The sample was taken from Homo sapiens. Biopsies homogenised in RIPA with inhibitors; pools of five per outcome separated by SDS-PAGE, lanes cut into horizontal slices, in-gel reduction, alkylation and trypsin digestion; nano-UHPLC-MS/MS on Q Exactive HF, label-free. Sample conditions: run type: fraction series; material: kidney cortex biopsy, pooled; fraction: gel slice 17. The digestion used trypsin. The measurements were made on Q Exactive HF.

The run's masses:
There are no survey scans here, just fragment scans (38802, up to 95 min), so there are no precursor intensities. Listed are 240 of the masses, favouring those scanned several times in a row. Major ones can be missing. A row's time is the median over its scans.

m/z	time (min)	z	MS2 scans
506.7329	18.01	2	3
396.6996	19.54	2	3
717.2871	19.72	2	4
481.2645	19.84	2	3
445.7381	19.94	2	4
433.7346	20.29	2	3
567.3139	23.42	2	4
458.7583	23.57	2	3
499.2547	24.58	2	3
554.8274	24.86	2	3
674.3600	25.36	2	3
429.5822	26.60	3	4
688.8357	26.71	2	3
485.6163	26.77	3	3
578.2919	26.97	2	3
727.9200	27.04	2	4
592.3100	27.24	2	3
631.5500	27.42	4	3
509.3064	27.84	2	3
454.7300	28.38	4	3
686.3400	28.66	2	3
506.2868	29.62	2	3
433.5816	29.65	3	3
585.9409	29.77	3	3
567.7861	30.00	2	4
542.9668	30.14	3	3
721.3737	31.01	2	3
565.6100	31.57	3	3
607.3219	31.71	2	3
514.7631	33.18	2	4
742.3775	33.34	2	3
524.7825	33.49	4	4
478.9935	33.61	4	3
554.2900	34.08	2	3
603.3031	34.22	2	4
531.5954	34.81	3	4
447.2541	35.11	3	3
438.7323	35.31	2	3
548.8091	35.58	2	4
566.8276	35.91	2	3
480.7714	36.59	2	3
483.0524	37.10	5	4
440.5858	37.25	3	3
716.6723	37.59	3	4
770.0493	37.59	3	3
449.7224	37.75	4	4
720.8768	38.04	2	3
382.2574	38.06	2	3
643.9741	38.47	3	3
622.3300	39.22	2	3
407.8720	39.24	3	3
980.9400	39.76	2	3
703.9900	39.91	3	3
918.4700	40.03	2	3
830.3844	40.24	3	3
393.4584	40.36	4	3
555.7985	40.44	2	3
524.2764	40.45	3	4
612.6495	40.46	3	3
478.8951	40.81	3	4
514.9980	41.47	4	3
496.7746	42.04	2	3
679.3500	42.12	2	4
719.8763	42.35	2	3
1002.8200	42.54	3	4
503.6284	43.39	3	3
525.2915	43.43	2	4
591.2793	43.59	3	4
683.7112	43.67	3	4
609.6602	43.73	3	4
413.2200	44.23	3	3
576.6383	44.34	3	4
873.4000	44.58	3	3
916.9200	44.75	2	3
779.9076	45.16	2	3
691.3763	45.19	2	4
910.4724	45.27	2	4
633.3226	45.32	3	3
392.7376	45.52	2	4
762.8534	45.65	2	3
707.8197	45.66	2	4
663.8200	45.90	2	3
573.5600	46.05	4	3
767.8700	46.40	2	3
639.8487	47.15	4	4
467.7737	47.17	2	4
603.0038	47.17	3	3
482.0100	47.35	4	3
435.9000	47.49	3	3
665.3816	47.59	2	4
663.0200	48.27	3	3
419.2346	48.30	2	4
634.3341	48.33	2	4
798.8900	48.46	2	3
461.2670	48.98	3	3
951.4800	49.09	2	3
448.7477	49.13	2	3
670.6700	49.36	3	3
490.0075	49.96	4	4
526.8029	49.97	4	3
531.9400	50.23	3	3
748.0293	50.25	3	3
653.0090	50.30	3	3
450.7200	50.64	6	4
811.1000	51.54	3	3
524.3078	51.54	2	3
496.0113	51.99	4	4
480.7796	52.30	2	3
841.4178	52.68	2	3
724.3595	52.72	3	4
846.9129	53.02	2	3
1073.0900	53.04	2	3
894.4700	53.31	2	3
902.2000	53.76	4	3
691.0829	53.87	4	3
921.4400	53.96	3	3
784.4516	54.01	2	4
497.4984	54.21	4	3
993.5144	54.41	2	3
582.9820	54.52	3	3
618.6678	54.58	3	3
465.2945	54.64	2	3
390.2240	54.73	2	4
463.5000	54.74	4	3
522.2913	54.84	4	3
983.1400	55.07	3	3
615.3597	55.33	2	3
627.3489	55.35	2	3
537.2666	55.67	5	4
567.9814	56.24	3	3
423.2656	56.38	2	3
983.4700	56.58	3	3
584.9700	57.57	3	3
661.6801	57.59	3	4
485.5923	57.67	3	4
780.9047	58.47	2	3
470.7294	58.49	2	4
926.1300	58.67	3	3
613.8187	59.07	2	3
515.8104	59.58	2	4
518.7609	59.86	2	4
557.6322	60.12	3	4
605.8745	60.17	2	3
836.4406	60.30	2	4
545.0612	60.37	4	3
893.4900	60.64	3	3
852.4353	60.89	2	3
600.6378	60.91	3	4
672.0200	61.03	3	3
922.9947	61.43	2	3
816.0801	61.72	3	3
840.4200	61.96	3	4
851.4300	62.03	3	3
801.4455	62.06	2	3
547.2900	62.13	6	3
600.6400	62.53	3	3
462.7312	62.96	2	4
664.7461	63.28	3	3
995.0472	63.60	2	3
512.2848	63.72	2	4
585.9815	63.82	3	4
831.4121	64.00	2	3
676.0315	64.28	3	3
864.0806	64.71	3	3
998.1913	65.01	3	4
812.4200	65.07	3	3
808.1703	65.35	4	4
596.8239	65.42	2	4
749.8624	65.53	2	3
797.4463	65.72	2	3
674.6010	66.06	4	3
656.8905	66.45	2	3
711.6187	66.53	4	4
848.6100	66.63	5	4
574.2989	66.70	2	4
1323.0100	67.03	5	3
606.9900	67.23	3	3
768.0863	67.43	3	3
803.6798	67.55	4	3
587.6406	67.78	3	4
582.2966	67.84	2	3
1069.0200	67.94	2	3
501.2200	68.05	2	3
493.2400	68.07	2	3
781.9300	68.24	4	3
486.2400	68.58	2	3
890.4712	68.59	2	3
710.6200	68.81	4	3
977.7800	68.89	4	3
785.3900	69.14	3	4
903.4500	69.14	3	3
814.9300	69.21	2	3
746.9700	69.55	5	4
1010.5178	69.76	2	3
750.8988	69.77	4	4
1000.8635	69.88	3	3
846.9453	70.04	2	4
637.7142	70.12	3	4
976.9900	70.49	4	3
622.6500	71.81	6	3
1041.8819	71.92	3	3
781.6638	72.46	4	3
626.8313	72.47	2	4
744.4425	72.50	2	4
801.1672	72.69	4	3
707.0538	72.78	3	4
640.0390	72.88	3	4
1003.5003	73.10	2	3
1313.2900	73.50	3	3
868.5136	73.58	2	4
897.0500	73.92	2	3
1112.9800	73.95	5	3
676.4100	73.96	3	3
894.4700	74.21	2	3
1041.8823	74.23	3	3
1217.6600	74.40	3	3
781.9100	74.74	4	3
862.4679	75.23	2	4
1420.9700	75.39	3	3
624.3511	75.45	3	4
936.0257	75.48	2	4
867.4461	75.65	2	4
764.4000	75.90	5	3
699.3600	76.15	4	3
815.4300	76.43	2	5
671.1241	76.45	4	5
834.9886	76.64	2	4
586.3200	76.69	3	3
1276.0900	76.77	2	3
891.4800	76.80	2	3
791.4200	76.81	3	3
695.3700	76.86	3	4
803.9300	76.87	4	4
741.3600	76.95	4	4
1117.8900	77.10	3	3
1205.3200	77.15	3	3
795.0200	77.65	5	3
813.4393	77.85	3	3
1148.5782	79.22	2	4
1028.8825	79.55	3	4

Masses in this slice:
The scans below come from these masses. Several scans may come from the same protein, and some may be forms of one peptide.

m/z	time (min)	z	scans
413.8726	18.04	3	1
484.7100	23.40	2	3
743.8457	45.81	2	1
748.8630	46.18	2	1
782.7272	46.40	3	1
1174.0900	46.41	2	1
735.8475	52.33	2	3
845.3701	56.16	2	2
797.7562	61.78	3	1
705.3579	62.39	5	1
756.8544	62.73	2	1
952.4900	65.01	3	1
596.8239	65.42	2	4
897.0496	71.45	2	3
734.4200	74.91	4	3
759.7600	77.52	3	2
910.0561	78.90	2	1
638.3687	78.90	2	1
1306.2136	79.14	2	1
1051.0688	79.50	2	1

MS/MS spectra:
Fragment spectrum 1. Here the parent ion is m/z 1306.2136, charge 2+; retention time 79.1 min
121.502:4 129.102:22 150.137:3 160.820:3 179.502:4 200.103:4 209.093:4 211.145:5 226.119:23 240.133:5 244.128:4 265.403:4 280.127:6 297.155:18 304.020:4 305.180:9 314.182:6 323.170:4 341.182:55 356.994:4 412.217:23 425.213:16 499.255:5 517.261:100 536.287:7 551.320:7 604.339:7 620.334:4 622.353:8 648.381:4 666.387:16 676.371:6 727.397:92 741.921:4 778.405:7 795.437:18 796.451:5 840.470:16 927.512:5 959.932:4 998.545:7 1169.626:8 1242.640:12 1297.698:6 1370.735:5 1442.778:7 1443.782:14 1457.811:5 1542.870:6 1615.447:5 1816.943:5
Leading candidate: (+26)-QAAQKLEQFVSILMASIPLPDKAS [90%]
From: Purine nucleoside phosphorylase (PNP, P00491)
Peak assignments: {"200.103": "int AQ", "209.093": "b2-NH3", "211.145": "int IP", "226.119": "b2", "244.128": "int DK", "280.127": "b3-NH3", "297.155": "b3", "305.180": "y3", "341.182": "int PDK", "412.217": "int PDKA", "425.213": "b4", "499.255": "y5-H2O", "517.261": "y5", "536.287": "b5-NH3", "551.320": "int PLPDK", "622.353": "int PLPDKA", "648.381": "b6-H2O", "666.387": "b6", "676.371": "b12-H2O^2", "727.397": "y7", "741.921": "b13^2", "778.405": "b7-NH3", "795.437": "b7", "840.470": "y8", "927.512": "y9", "998.545": "y10", "1169.626": "b10", "1297.698": "prec-NH3^2", "1442.778": "y14"}

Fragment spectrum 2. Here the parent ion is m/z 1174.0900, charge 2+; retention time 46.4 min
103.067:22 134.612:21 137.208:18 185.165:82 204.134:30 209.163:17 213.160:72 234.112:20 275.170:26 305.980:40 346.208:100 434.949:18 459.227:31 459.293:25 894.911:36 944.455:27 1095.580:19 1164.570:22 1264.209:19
Leading candidate: VIMDYESLEKANHEEVLAAGK with an M+1 precursor [90%]
From: Purine nucleoside phosphorylase (PNP, P00491)
Peak assignments: {"185.165": "a2", "204.134": "y2", "213.160": "b2", "275.170": "y3", "346.208": "y4", "459.227": "b4", "459.293": "y5", "894.911": "b15^2", "1164.570": "prec-H2O^2"}

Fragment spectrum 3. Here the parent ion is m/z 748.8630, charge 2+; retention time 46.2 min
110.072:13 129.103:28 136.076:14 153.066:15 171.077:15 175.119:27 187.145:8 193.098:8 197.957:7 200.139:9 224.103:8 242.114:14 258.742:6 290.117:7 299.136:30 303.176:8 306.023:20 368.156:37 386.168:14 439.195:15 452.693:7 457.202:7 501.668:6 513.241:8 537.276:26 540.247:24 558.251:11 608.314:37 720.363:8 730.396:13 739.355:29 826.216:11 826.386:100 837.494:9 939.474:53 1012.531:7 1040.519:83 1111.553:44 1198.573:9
Leading candidate: (ac)-AGAGSATLSMAYAGAR [90%]
From: Malate dehydrogenase, mitochondrial (MDH2, P40926)
Peak assignments: {"136.076": "Y immonium", "153.066": "b2-H2O", "171.077": "b2", "175.119": "y1", "224.103": "b3-H2O", "242.114": "b3", "290.117": "int SMA", "299.136": "b4", "303.176": "y3", "368.156": "b5-H2O", "386.168": "b5", "439.195": "b6-H2O", "457.202": "b6", "537.276": "y5", "540.247": "b7-H2O", "558.251": "b7", "608.314": "y6", "739.355": "y7", "826.386": "y8", "939.474": "y9", "1040.519": "y10", "1111.553": "y11", "1198.573": "y12"}

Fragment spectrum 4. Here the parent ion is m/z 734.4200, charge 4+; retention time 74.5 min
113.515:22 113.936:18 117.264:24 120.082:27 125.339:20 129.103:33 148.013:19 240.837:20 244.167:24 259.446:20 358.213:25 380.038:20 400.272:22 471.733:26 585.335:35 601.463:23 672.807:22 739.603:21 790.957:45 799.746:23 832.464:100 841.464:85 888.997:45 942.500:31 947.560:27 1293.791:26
Leading candidate: VTFPVRVFHLLGVDTLVVTNAAGGLNPK [90%]
From: Purine nucleoside phosphorylase (PNP, P00491)
Peak assignments: {"120.082": "F immonium", "129.103": "y1-H2O", "244.167": "y2", "358.213": "y3", "585.335": "y6", "790.957": "b14^2", "832.464": "b15-H2O^2", "841.464": "y9", "888.997": "b16-H2O^2", "942.500": "y10", "947.560": "b17^2"}

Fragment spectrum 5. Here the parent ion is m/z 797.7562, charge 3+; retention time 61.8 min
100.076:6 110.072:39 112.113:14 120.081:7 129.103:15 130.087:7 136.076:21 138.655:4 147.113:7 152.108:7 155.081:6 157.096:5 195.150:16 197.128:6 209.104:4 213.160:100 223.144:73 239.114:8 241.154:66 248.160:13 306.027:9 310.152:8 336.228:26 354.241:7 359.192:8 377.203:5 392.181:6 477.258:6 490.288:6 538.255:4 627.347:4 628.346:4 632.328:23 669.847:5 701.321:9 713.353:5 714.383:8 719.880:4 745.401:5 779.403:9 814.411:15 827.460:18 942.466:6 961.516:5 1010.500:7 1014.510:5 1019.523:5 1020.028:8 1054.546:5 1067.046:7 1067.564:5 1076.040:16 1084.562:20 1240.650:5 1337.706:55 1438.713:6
Leading candidate: (+26)-LTLYDIAHTPGVAADLSHIETK [85%]
From: Malate dehydrogenase, mitochondrial (MDH2, P40926)
Peak assignments: {"110.072": "H immonium", "112.113": "a1", "129.103": "y1-H2O", "130.087": "y1-NH3", "136.076": "Y immonium", "147.113": "y1", "155.081": "int PG", "157.096": "int GV", "209.104": "int AH", "213.160": "a2", "223.144": "b2-H2O", "239.114": "int HT", "241.154": "b2", "248.160": "y2", "310.152": "int AHT", "336.228": "b3-H2O", "354.241": "b3", "359.192": "y3-H2O", "377.203": "y3", "392.181": "int LYD", "477.258": "b8^2", "490.288": "y4", "627.347": "y5", "632.328": "b5", "714.383": "y6", "719.880": "y14^2", "745.401": "b6", "779.403": "y15-H2O^2", "827.460": "y7", "1010.500": "y19-H2O^2", "1019.523": "y19^2", "1020.028": "y19^2 isotope", "1054.546": "b9", "1067.046": "y20-H2O^2", "1084.562": "y10", "1240.650": "y12", "1337.706": "y13"}

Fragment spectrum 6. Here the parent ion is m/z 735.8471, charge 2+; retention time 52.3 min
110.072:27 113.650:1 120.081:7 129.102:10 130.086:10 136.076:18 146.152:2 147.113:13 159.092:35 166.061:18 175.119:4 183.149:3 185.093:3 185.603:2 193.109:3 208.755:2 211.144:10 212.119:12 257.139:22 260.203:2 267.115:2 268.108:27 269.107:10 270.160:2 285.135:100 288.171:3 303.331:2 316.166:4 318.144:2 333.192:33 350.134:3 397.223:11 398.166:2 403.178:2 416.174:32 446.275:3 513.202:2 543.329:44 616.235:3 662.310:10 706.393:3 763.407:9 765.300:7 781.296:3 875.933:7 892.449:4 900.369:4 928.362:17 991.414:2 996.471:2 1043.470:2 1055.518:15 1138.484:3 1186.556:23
Leading candidate: FHMYEGYPLWK [99%]
From: Purine nucleoside phosphorylase (PNP, P00491)
Peak assignments: {"110.072": "H immonium", "120.081": "F immonium", "129.102": "y1-H2O", "130.086": "y1-NH3", "136.076": "Y immonium", "147.113": "y1", "159.092": "W immonium", "183.149": "int PL-CO", "211.144": "int PL", "257.139": "a2", "269.107": "int HM", "285.135": "b2", "316.166": "y2-NH3", "318.144": "int GYP", "333.192": "y2", "350.134": "int YEG", "397.223": "int PLW", "398.166": "b3-H2O", "416.174": "b3", "446.275": "y3", "543.329": "y4", "662.310": "y10^2", "706.393": "y5", "763.407": "y6", "765.300": "b6", "892.449": "y7", "900.369": "a7", "928.362": "b7", "1055.518": "y8", "1138.484": "b9", "1186.556": "y9"}

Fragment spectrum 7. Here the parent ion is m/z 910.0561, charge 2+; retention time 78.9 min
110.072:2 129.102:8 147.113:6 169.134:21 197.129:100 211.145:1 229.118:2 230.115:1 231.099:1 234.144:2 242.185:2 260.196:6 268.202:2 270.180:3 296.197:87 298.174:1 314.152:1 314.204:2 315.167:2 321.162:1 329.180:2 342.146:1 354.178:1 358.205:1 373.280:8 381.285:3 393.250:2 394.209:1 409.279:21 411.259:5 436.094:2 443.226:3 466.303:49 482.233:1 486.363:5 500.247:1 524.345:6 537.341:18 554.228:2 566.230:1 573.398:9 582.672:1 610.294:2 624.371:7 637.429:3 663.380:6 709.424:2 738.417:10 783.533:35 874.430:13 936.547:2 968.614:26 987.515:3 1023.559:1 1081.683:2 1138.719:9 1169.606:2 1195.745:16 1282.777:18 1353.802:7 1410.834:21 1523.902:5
Leading candidate: (+26)-VAVLGASGGIGQPLSLLLK [90%]
From: Malate dehydrogenase, mitochondrial (MDH2, P40926)
Peak assignments: {"129.102": "y1-H2O", "147.113": "y1", "169.134": "a2", "197.129": "b2", "211.145": "int PL", "242.185": "y2-H2O", "260.196": "y2", "268.202": "a3", "270.180": "int VLG", "296.197": "b3", "298.174": "int PLS", "315.167": "int SGGI", "329.180": "int LGAS", "373.280": "y3", "381.285": "a4", "409.279": "b4", "411.259": "int PLSL", "466.303": "b5", "486.363": "y4", "524.345": "int PLSLL", "537.341": "b6", "573.398": "y5", "624.371": "b7", "637.429": "int PLSLLL", "663.380": "b8-H2O", "738.417": "b9", "783.533": "y7", "968.614": "y9", "1081.683": "y10", "1138.719": "y11", "1195.745": "y12", "1282.777": "y13", "1353.802": "y14", "1410.834": "y15", "1523.902": "y16"}

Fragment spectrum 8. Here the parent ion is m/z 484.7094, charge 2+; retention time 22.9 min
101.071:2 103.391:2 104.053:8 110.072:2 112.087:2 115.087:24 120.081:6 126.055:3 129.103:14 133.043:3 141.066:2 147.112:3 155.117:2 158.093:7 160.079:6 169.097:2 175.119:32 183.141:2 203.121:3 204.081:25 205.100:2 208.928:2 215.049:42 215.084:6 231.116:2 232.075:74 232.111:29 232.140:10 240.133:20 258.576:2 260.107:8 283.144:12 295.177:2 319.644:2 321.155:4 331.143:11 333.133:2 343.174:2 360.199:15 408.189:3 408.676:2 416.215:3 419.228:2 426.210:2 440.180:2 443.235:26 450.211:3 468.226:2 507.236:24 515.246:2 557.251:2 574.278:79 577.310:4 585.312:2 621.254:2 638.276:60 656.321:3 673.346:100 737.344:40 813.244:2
Leading candidate: AC(cam)VMM(ox)QGR [99%]
From: Purine nucleoside phosphorylase (PNP, P00491)
Peak assignments: {"101.071": "Q immonium", "104.053": "M immonium", "112.087": "R-NH3 immonium", "133.043": "C(cam) immonium", "158.093": "y1-NH3", "175.119": "y1", "203.121": "int VM-CO", "204.081": "a2", "231.116": "int VM", "232.075": "b2", "232.111": "int C(cam)V-CO", "232.140": "y2", "260.107": "int C(cam)V", "319.644": "y5^2", "331.143": "b3", "343.174": "y3-NH3", "360.199": "y3", "443.235": "y4-CH4SO", "507.236": "y4", "574.278": "y5-CH4SO", "621.254": "y5-NH3", "638.276": "y5", "673.346": "y6-CH4SO", "737.344": "y6"}

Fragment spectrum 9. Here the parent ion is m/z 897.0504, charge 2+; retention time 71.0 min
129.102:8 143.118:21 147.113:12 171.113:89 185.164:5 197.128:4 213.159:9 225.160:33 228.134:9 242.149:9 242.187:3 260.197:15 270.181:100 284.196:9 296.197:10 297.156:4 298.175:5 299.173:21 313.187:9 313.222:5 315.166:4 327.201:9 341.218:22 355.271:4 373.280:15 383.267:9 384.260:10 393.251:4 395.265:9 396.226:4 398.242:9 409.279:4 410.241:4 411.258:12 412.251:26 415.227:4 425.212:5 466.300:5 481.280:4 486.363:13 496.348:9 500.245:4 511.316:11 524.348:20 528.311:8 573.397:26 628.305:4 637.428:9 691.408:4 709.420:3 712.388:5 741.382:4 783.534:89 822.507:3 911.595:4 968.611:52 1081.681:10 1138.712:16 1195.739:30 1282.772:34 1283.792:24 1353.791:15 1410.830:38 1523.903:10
Against scan 7, this peptide measures about 26.01 Da lighter. Shared peaks include scan 7's y9, y10, y11, y12, y13, y14, y15 and y16. Moved by the same mass: scan 7's b2 to 171.113, b3 to 270.181, b4 to 383.267, b9 to 712.388.
Leading candidate: VAVLGASGGIGQPLSLLLK [99%]
From: Malate dehydrogenase, mitochondrial (MDH2, P40926)
Peak assignments: {"129.102": "y1-H2O", "143.118": "a2", "147.113": "y1", "171.113": "b2", "185.164": "int VL-CO", "213.159": "int VL", "228.134": "int GGI", "242.149": "int LGA", "242.187": "a3", "260.197": "y2", "270.181": "b3", "284.196": "int AVL", "298.175": "int PLS", "299.173": "int IGQ", "315.166": "int SGGI", "341.218": "int AVLG", "355.271": "y3-H2O", "373.280": "y3", "383.267": "b4", "396.226": "int IGQP", "411.258": "int PLSL", "486.363": "y4", "511.316": "b6", "573.397": "y5", "637.428": "int PLSLLL", "712.388": "b9", "783.534": "y7", "911.595": "y8", "968.611": "y9", "1081.681": "y10", "1138.712": "y11", "1195.739": "y12", "1282.772": "y13", "1353.791": "y14", "1410.830": "y15", "1523.903": "y16"}

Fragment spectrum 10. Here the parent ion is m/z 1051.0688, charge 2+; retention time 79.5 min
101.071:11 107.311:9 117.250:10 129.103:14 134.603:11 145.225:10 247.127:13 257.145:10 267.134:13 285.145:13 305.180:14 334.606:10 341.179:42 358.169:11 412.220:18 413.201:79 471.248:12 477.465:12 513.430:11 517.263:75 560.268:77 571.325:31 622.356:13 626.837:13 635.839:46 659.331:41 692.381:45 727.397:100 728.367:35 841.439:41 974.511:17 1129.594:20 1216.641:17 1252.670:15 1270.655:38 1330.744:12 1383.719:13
Leading candidate: (ac)-LEQFVSILMASIPLPDKAS [40%]
From: Purine nucleoside phosphorylase (PNP, P00491), if the peptide is right
Peak assignments: {"101.071": "Q immonium", "257.145": "a2", "267.134": "b2-H2O", "285.145": "b2", "305.180": "y3", "341.179": "int PDK", "412.220": "int PDKA", "413.201": "b3", "517.263": "y5", "560.268": "b4", "622.356": "int PLPDKA", "659.331": "b5", "727.397": "y7", "728.367": "b6-H2O", "841.439": "b7-H2O", "1129.594": "y11"}

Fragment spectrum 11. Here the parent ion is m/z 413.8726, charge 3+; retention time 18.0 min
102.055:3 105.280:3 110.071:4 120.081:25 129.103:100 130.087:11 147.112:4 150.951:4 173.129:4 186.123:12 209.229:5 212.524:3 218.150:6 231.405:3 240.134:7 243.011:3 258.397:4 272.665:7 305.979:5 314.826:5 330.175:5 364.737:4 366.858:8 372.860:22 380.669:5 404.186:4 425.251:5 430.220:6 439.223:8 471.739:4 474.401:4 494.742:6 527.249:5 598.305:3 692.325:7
Leading candidate: KKPGMTMSC(cam)AK with an M+1 precursor [35%]; TVEAFDADMLK [10%]
The evidence is split between these peptides.
From: Tyrosine-protein phosphatase non-receptor type 4 (PTPN4, P29074), if the peptide is right
Peak assignments, assuming the first: {"129.103": "b2^2", "130.087": "y1-NH3", "147.112": "y1", "218.150": "y2"}

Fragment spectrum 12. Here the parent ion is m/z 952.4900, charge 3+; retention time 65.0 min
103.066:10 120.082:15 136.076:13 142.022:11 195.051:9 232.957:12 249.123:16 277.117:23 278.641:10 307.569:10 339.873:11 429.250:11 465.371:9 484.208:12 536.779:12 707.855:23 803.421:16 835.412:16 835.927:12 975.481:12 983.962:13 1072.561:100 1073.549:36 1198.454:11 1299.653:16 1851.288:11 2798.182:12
Leading candidate: FEVGDIM(ox)LIRDHINLPGFSGQNPLR with an M+1 precursor [55%]
From: Purine nucleoside phosphorylase (PNP, P00491), if the peptide is right
Peak assignments: {"120.082": "F immonium", "249.123": "a2", "277.117": "b2", "536.779": "y10^2", "835.412": "b14^2", "975.481": "y9", "1072.561": "y10"}

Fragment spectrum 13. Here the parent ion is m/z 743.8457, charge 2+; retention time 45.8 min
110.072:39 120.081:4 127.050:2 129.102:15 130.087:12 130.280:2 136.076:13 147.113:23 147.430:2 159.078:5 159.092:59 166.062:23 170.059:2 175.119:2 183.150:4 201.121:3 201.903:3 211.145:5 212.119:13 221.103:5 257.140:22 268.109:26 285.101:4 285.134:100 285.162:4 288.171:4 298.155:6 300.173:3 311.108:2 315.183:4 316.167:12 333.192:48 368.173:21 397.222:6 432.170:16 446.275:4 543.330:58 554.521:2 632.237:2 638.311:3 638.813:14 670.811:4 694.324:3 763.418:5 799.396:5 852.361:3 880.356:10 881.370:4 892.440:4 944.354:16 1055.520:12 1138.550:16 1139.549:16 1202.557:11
Compared with scan 6, the neutral mass is about 16.00 Da heavier. Recurring here: that scan's b2, y1, y2, y3, y4, y6 and y8. Shifted by that mass: scan 6's b3 to 432.170, b7 to 944.354, y9 to 1202.557.
Leading candidate: FHM(ox)YEGYPLWK [99%]
From: Purine nucleoside phosphorylase (PNP, P00491)
Peak assignments: {"110.072": "H immonium", "120.081": "F immonium", "129.102": "y1-H2O", "130.087": "y1-NH3", "136.076": "Y immonium", "147.113": "y1", "159.092": "W immonium", "183.150": "int PL-CO", "211.145": "int PL", "257.140": "a2", "285.101": "int HM(ox)", "285.134": "b2", "300.173": "int LW", "311.108": "int M(ox)Y", "315.183": "y2-H2O", "316.167": "y2-NH3", "333.192": "y2", "368.173": "b3-CH4SO", "397.222": "int PLW", "432.170": "b3", "446.275": "y3", "543.330": "y4", "763.418": "y6", "944.354": "b7", "1055.520": "y8", "1138.550": "y9-CH4SO", "1139.549": "y9-CH4SO isotope", "1202.557": "y9"}

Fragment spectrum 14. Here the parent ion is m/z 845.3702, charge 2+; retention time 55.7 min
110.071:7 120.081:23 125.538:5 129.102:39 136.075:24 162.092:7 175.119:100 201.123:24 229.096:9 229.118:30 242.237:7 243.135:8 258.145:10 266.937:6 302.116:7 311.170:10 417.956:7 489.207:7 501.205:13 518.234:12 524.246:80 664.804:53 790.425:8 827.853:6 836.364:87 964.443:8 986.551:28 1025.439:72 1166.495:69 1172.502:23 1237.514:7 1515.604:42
Leading candidate: (ac)-FGDRFPAMSDAYDR [65%]
From: Purine nucleoside phosphorylase (PNP, P00491), if the peptide is right
Peak assignments: {"120.081": "F immonium", "136.075": "Y immonium", "162.092": "a1", "175.119": "y1", "229.096": "b2-H2O", "501.205": "b4-NH3", "518.234": "b4", "524.246": "y4", "664.804": "y11^2", "836.364": "prec-H2O^2", "964.443": "b8", "1025.439": "y9", "1166.495": "b10", "1172.502": "y10", "1237.514": "b11", "1515.604": "b13"}

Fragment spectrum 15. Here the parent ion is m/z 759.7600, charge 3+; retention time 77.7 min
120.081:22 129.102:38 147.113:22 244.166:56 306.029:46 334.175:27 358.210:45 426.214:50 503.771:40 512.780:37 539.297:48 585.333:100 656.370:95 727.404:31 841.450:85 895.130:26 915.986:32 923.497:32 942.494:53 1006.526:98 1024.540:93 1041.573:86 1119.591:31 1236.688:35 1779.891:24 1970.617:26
Against scan 4, the neutral mass is about 657.39 Da lighter. Shared peaks include that scan's y2, y3, y6, y9 and y10.
Leading candidate: (ac)-VFHLLGVDTLVVTNAAGGLNPK [80%]
From: Purine nucleoside phosphorylase (PNP, P00491), if the peptide is right
Peak assignments: {"120.081": "F immonium", "129.102": "y1-H2O", "147.113": "y1", "244.166": "y2", "358.210": "y3", "426.214": "b3", "503.771": "b9-H2O^2", "512.780": "b9^2", "539.297": "b4", "585.333": "y6", "656.370": "y7", "727.404": "y8", "841.450": "y9", "923.497": "b8", "942.494": "y10", "1006.526": "b9-H2O", "1024.540": "b9", "1041.573": "y11", "1236.688": "b11"}

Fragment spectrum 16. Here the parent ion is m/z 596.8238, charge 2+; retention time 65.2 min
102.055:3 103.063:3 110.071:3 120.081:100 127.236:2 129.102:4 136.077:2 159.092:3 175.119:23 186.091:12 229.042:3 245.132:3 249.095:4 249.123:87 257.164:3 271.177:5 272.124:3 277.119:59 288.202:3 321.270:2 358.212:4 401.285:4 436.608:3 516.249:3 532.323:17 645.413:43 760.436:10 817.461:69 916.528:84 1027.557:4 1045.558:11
Leading candidate: FEVGDIMLIR [99%]
From: Purine nucleoside phosphorylase (PNP, P00491)
Peak assignments: {"102.055": "E immonium", "120.081": "F immonium", "175.119": "y1", "245.132": "int IM", "249.123": "a2", "271.177": "y2-NH3", "272.124": "int VGD", "277.119": "b2", "288.202": "y2", "358.212": "int IML", "401.285": "y3", "532.323": "y4", "645.413": "y5", "760.436": "y6", "817.461": "y7", "916.528": "y8", "1027.557": "y9-H2O", "1045.558": "y9"}

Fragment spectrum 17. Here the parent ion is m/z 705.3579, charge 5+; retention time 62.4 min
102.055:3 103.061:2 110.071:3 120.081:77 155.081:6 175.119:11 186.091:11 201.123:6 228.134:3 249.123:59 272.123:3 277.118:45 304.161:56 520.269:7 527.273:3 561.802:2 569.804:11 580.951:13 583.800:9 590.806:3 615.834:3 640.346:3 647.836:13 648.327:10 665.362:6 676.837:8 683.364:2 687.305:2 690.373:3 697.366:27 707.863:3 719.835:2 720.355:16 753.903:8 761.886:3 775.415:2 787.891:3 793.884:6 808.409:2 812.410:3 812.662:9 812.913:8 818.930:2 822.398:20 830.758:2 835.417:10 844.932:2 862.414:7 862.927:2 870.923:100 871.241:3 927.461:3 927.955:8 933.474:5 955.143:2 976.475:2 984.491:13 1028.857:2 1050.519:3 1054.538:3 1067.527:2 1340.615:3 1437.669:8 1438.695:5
Leading candidate: FEVGDIM(ox)LIRDHINLPGFSGQNPLRGPNDER [90%]
From: Purine nucleoside phosphorylase (PNP, P00491)
Peak assignments: {"102.055": "E immonium", "110.071": "H immonium", "120.081": "F immonium", "155.081": "int PG", "175.119": "y1", "228.134": "int IN", "249.123": "a2", "272.123": "int VGD", "277.118": "b2", "304.161": "y2", "527.273": "y9^2", "580.951": "y16^3", "648.327": "y11^2", "676.837": "y12^2", "687.305": "y6", "720.355": "y13^2", "793.884": "y14^2", "822.398": "y15^2", "835.417": "b14^2", "862.414": "y16-NH3^2", "870.923": "y16^2", "927.461": "y17^2", "984.491": "y18^2"}

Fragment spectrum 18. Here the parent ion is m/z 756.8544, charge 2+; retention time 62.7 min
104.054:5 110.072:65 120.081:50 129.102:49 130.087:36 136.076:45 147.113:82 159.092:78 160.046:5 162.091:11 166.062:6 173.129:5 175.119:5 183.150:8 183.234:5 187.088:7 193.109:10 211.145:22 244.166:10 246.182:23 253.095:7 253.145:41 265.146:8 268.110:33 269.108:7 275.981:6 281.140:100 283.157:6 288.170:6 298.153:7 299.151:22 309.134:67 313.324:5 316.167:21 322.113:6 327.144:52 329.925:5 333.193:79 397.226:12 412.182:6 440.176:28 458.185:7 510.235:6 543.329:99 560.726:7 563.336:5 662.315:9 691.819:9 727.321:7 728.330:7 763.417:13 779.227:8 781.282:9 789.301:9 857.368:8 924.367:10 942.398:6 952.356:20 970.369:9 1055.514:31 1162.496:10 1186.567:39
Relative to scan 6, this peptide measures about 42.01 Da heavier. Shared peaks include that scan's y1, y2, y4, y6, y8, y9 and y10^2. Shifted by that mass: scan 6's b2 to 327.144, b3 to 458.185, b7 to 970.369.
Leading candidate: (ac)-FHMYEGYPLWK [80%]
From: Purine nucleoside phosphorylase (PNP, P00491), if the peptide is right
Peak assignments: {"104.054": "M immonium", "110.072": "H immonium", "120.081": "F immonium", "129.102": "y1-H2O", "130.087": "y1-NH3", "136.076": "Y immonium", "147.113": "y1", "159.092": "W immonium", "162.091": "a1", "183.150": "int PL-CO", "211.145": "int PL", "269.108": "int HM", "299.151": "a2", "309.134": "b2-H2O", "316.167": "y2-NH3", "327.144": "b2", "333.193": "y2", "397.226": "int PLW", "440.176": "b3-H2O", "458.185": "b3", "543.329": "y4", "662.315": "y10^2", "763.417": "y6", "789.301": "b6-H2O", "952.356": "b7-H2O", "970.369": "b7", "1055.514": "y8", "1162.496": "b9-H2O", "1186.567": "y9"}

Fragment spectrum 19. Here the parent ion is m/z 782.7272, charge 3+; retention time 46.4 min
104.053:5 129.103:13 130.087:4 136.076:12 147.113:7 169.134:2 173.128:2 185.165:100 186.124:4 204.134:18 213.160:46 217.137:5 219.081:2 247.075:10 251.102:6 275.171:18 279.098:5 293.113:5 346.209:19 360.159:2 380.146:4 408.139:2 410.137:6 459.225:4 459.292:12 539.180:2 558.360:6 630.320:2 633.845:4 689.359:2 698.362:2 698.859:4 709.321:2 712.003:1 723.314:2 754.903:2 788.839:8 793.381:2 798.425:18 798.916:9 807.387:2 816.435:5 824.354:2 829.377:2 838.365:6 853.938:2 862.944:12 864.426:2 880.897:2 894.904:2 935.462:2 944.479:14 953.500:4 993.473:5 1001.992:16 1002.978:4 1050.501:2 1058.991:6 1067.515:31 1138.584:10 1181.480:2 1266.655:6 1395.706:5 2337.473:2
Leading candidate: VIMDYESLEKANHEEVLAAGK [99%]
From: Purine nucleoside phosphorylase (PNP, P00491)
Peak assignments: {"104.053": "M immonium", "129.103": "y1-H2O", "130.087": "y1-NH3", "136.076": "Y immonium", "147.113": "y1", "185.165": "a2", "186.124": "y2-H2O", "204.134": "y2", "213.160": "b2", "219.081": "int MD-CO", "247.075": "int MD", "251.102": "int DY-CO", "275.171": "y3", "279.098": "int DY", "293.113": "int YE", "346.209": "y4", "360.159": "int IMD", "380.146": "int YES", "408.139": "int DYE", "410.137": "int MDY", "459.225": "b4", "459.292": "y5", "539.180": "int MDYE", "558.360": "y6", "633.845": "y12^2", "689.359": "y13-H2O^2", "698.362": "y13^2", "698.859": "y13^2 isotope", "754.903": "y14^2", "798.425": "y15^2", "816.435": "y8", "838.365": "b7", "853.938": "y16-H2O^2", "862.944": "y16^2", "894.904": "b15^2", "935.462": "y17-H2O^2", "944.479": "y17^2", "953.500": "y9", "993.473": "y18-NH3^2", "1001.992": "y18^2", "1050.501": "y10-NH3", "1058.991": "y19-NH3^2", "1067.515": "y19^2", "1138.584": "y11", "1266.655": "y12", "1395.706": "y13"}

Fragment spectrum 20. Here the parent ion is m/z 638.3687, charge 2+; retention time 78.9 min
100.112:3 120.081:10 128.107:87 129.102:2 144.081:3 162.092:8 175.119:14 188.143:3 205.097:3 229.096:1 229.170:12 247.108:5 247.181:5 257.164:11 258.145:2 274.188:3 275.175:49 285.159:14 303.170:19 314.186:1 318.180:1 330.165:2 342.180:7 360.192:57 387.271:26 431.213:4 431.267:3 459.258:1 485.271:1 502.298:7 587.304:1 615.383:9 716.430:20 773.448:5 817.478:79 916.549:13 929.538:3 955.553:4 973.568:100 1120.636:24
Leading candidate: (ac)-IFGVTTLDIVR [85%]
From: Malate dehydrogenase, mitochondrial (MDH2, P40926)
Peak assignments: {"120.081": "F immonium", "128.107": "a1", "175.119": "y1", "205.097": "int FG", "257.164": "y2-NH3", "258.145": "int GVT", "274.188": "y2", "275.175": "a2", "285.159": "b2-H2O", "303.170": "b2", "330.165": "int TLD", "342.180": "b3-H2O", "360.192": "b3", "387.271": "y3", "431.213": "int TTLD", "431.267": "a4", "459.258": "b4", "485.271": "y4-NH3", "502.298": "y4", "615.383": "y5", "716.430": "y6", "817.478": "y7", "916.549": "y8", "955.553": "y9-H2O", "973.568": "y9", "1120.636": "y10"}

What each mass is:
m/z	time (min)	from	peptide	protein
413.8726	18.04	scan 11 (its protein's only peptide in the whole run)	KKPGMTMSC(cam)AK with an M+1 precursor (only a guess)	PTPN4, if the peptide is right (rests on one peptide)
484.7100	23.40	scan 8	AC(cam)VMM(ox)QGR	PNP
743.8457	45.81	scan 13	FHM(ox)YEGYPLWK	PNP
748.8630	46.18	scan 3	(ac)-AGAGSATLSMAYAGAR	MDH2
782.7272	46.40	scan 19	VIMDYESLEKANHEEVLAAGK	PNP
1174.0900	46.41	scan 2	VIMDYESLEKANHEEVLAAGK with an M+1 precursor	PNP
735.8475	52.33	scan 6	FHMYEGYPLWK	PNP
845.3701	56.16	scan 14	(ac)-FGDRFPAMSDAYDR (uncertain)	PNP, if the peptide is right
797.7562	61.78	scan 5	(+26)-LTLYDIAHTPGVAADLSHIETK	MDH2
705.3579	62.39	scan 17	FEVGDIM(ox)LIRDHINLPGFSGQNPLRGPNDER	PNP
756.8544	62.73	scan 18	(ac)-FHMYEGYPLWK (uncertain)	PNP, if the peptide is right
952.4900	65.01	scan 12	FEVGDIM(ox)LIRDHINLPGFSGQNPLR with an M+1 precursor (uncertain)	PNP, if the peptide is right
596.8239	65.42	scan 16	FEVGDIMLIR	PNP
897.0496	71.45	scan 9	VAVLGASGGIGQPLSLLLK	MDH2
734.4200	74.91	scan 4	VTFPVRVFHLLGVDTLVVTNAAGGLNPK	PNP
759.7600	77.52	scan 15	(ac)-VFHLLGVDTLVVTNAAGGLNPK (uncertain)	PNP, if the peptide is right
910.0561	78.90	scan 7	(+26)-VAVLGASGGIGQPLSLLLK	MDH2
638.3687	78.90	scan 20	(ac)-IFGVTTLDIVR	MDH2
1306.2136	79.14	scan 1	(+26)-QAAQKLEQFVSILMASIPLPDKAS	PNP
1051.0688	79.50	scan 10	(ac)-LEQFVSILMASIPLPDKAS (only a guess)	PNP, if the peptide is right

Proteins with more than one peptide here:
- Scans 1, 2, 4, 6, 8, 13, 16, 17 and 19: 7 peptides of Purine nucleoside phosphorylase (PNP, P00491). These scans cover residues 77-154 and 245-289 of its 289 residues. Scans 10, 12, 14, 15 and 18 may belong here too.
- Scans 3, 5, 7, 9 and 20: 4 peptides of Malate dehydrogenase, mitochondrial (MDH2, P40926). These scans cover residues 27-45, 53-74, 166-176 and 242-257 of its 338 residues.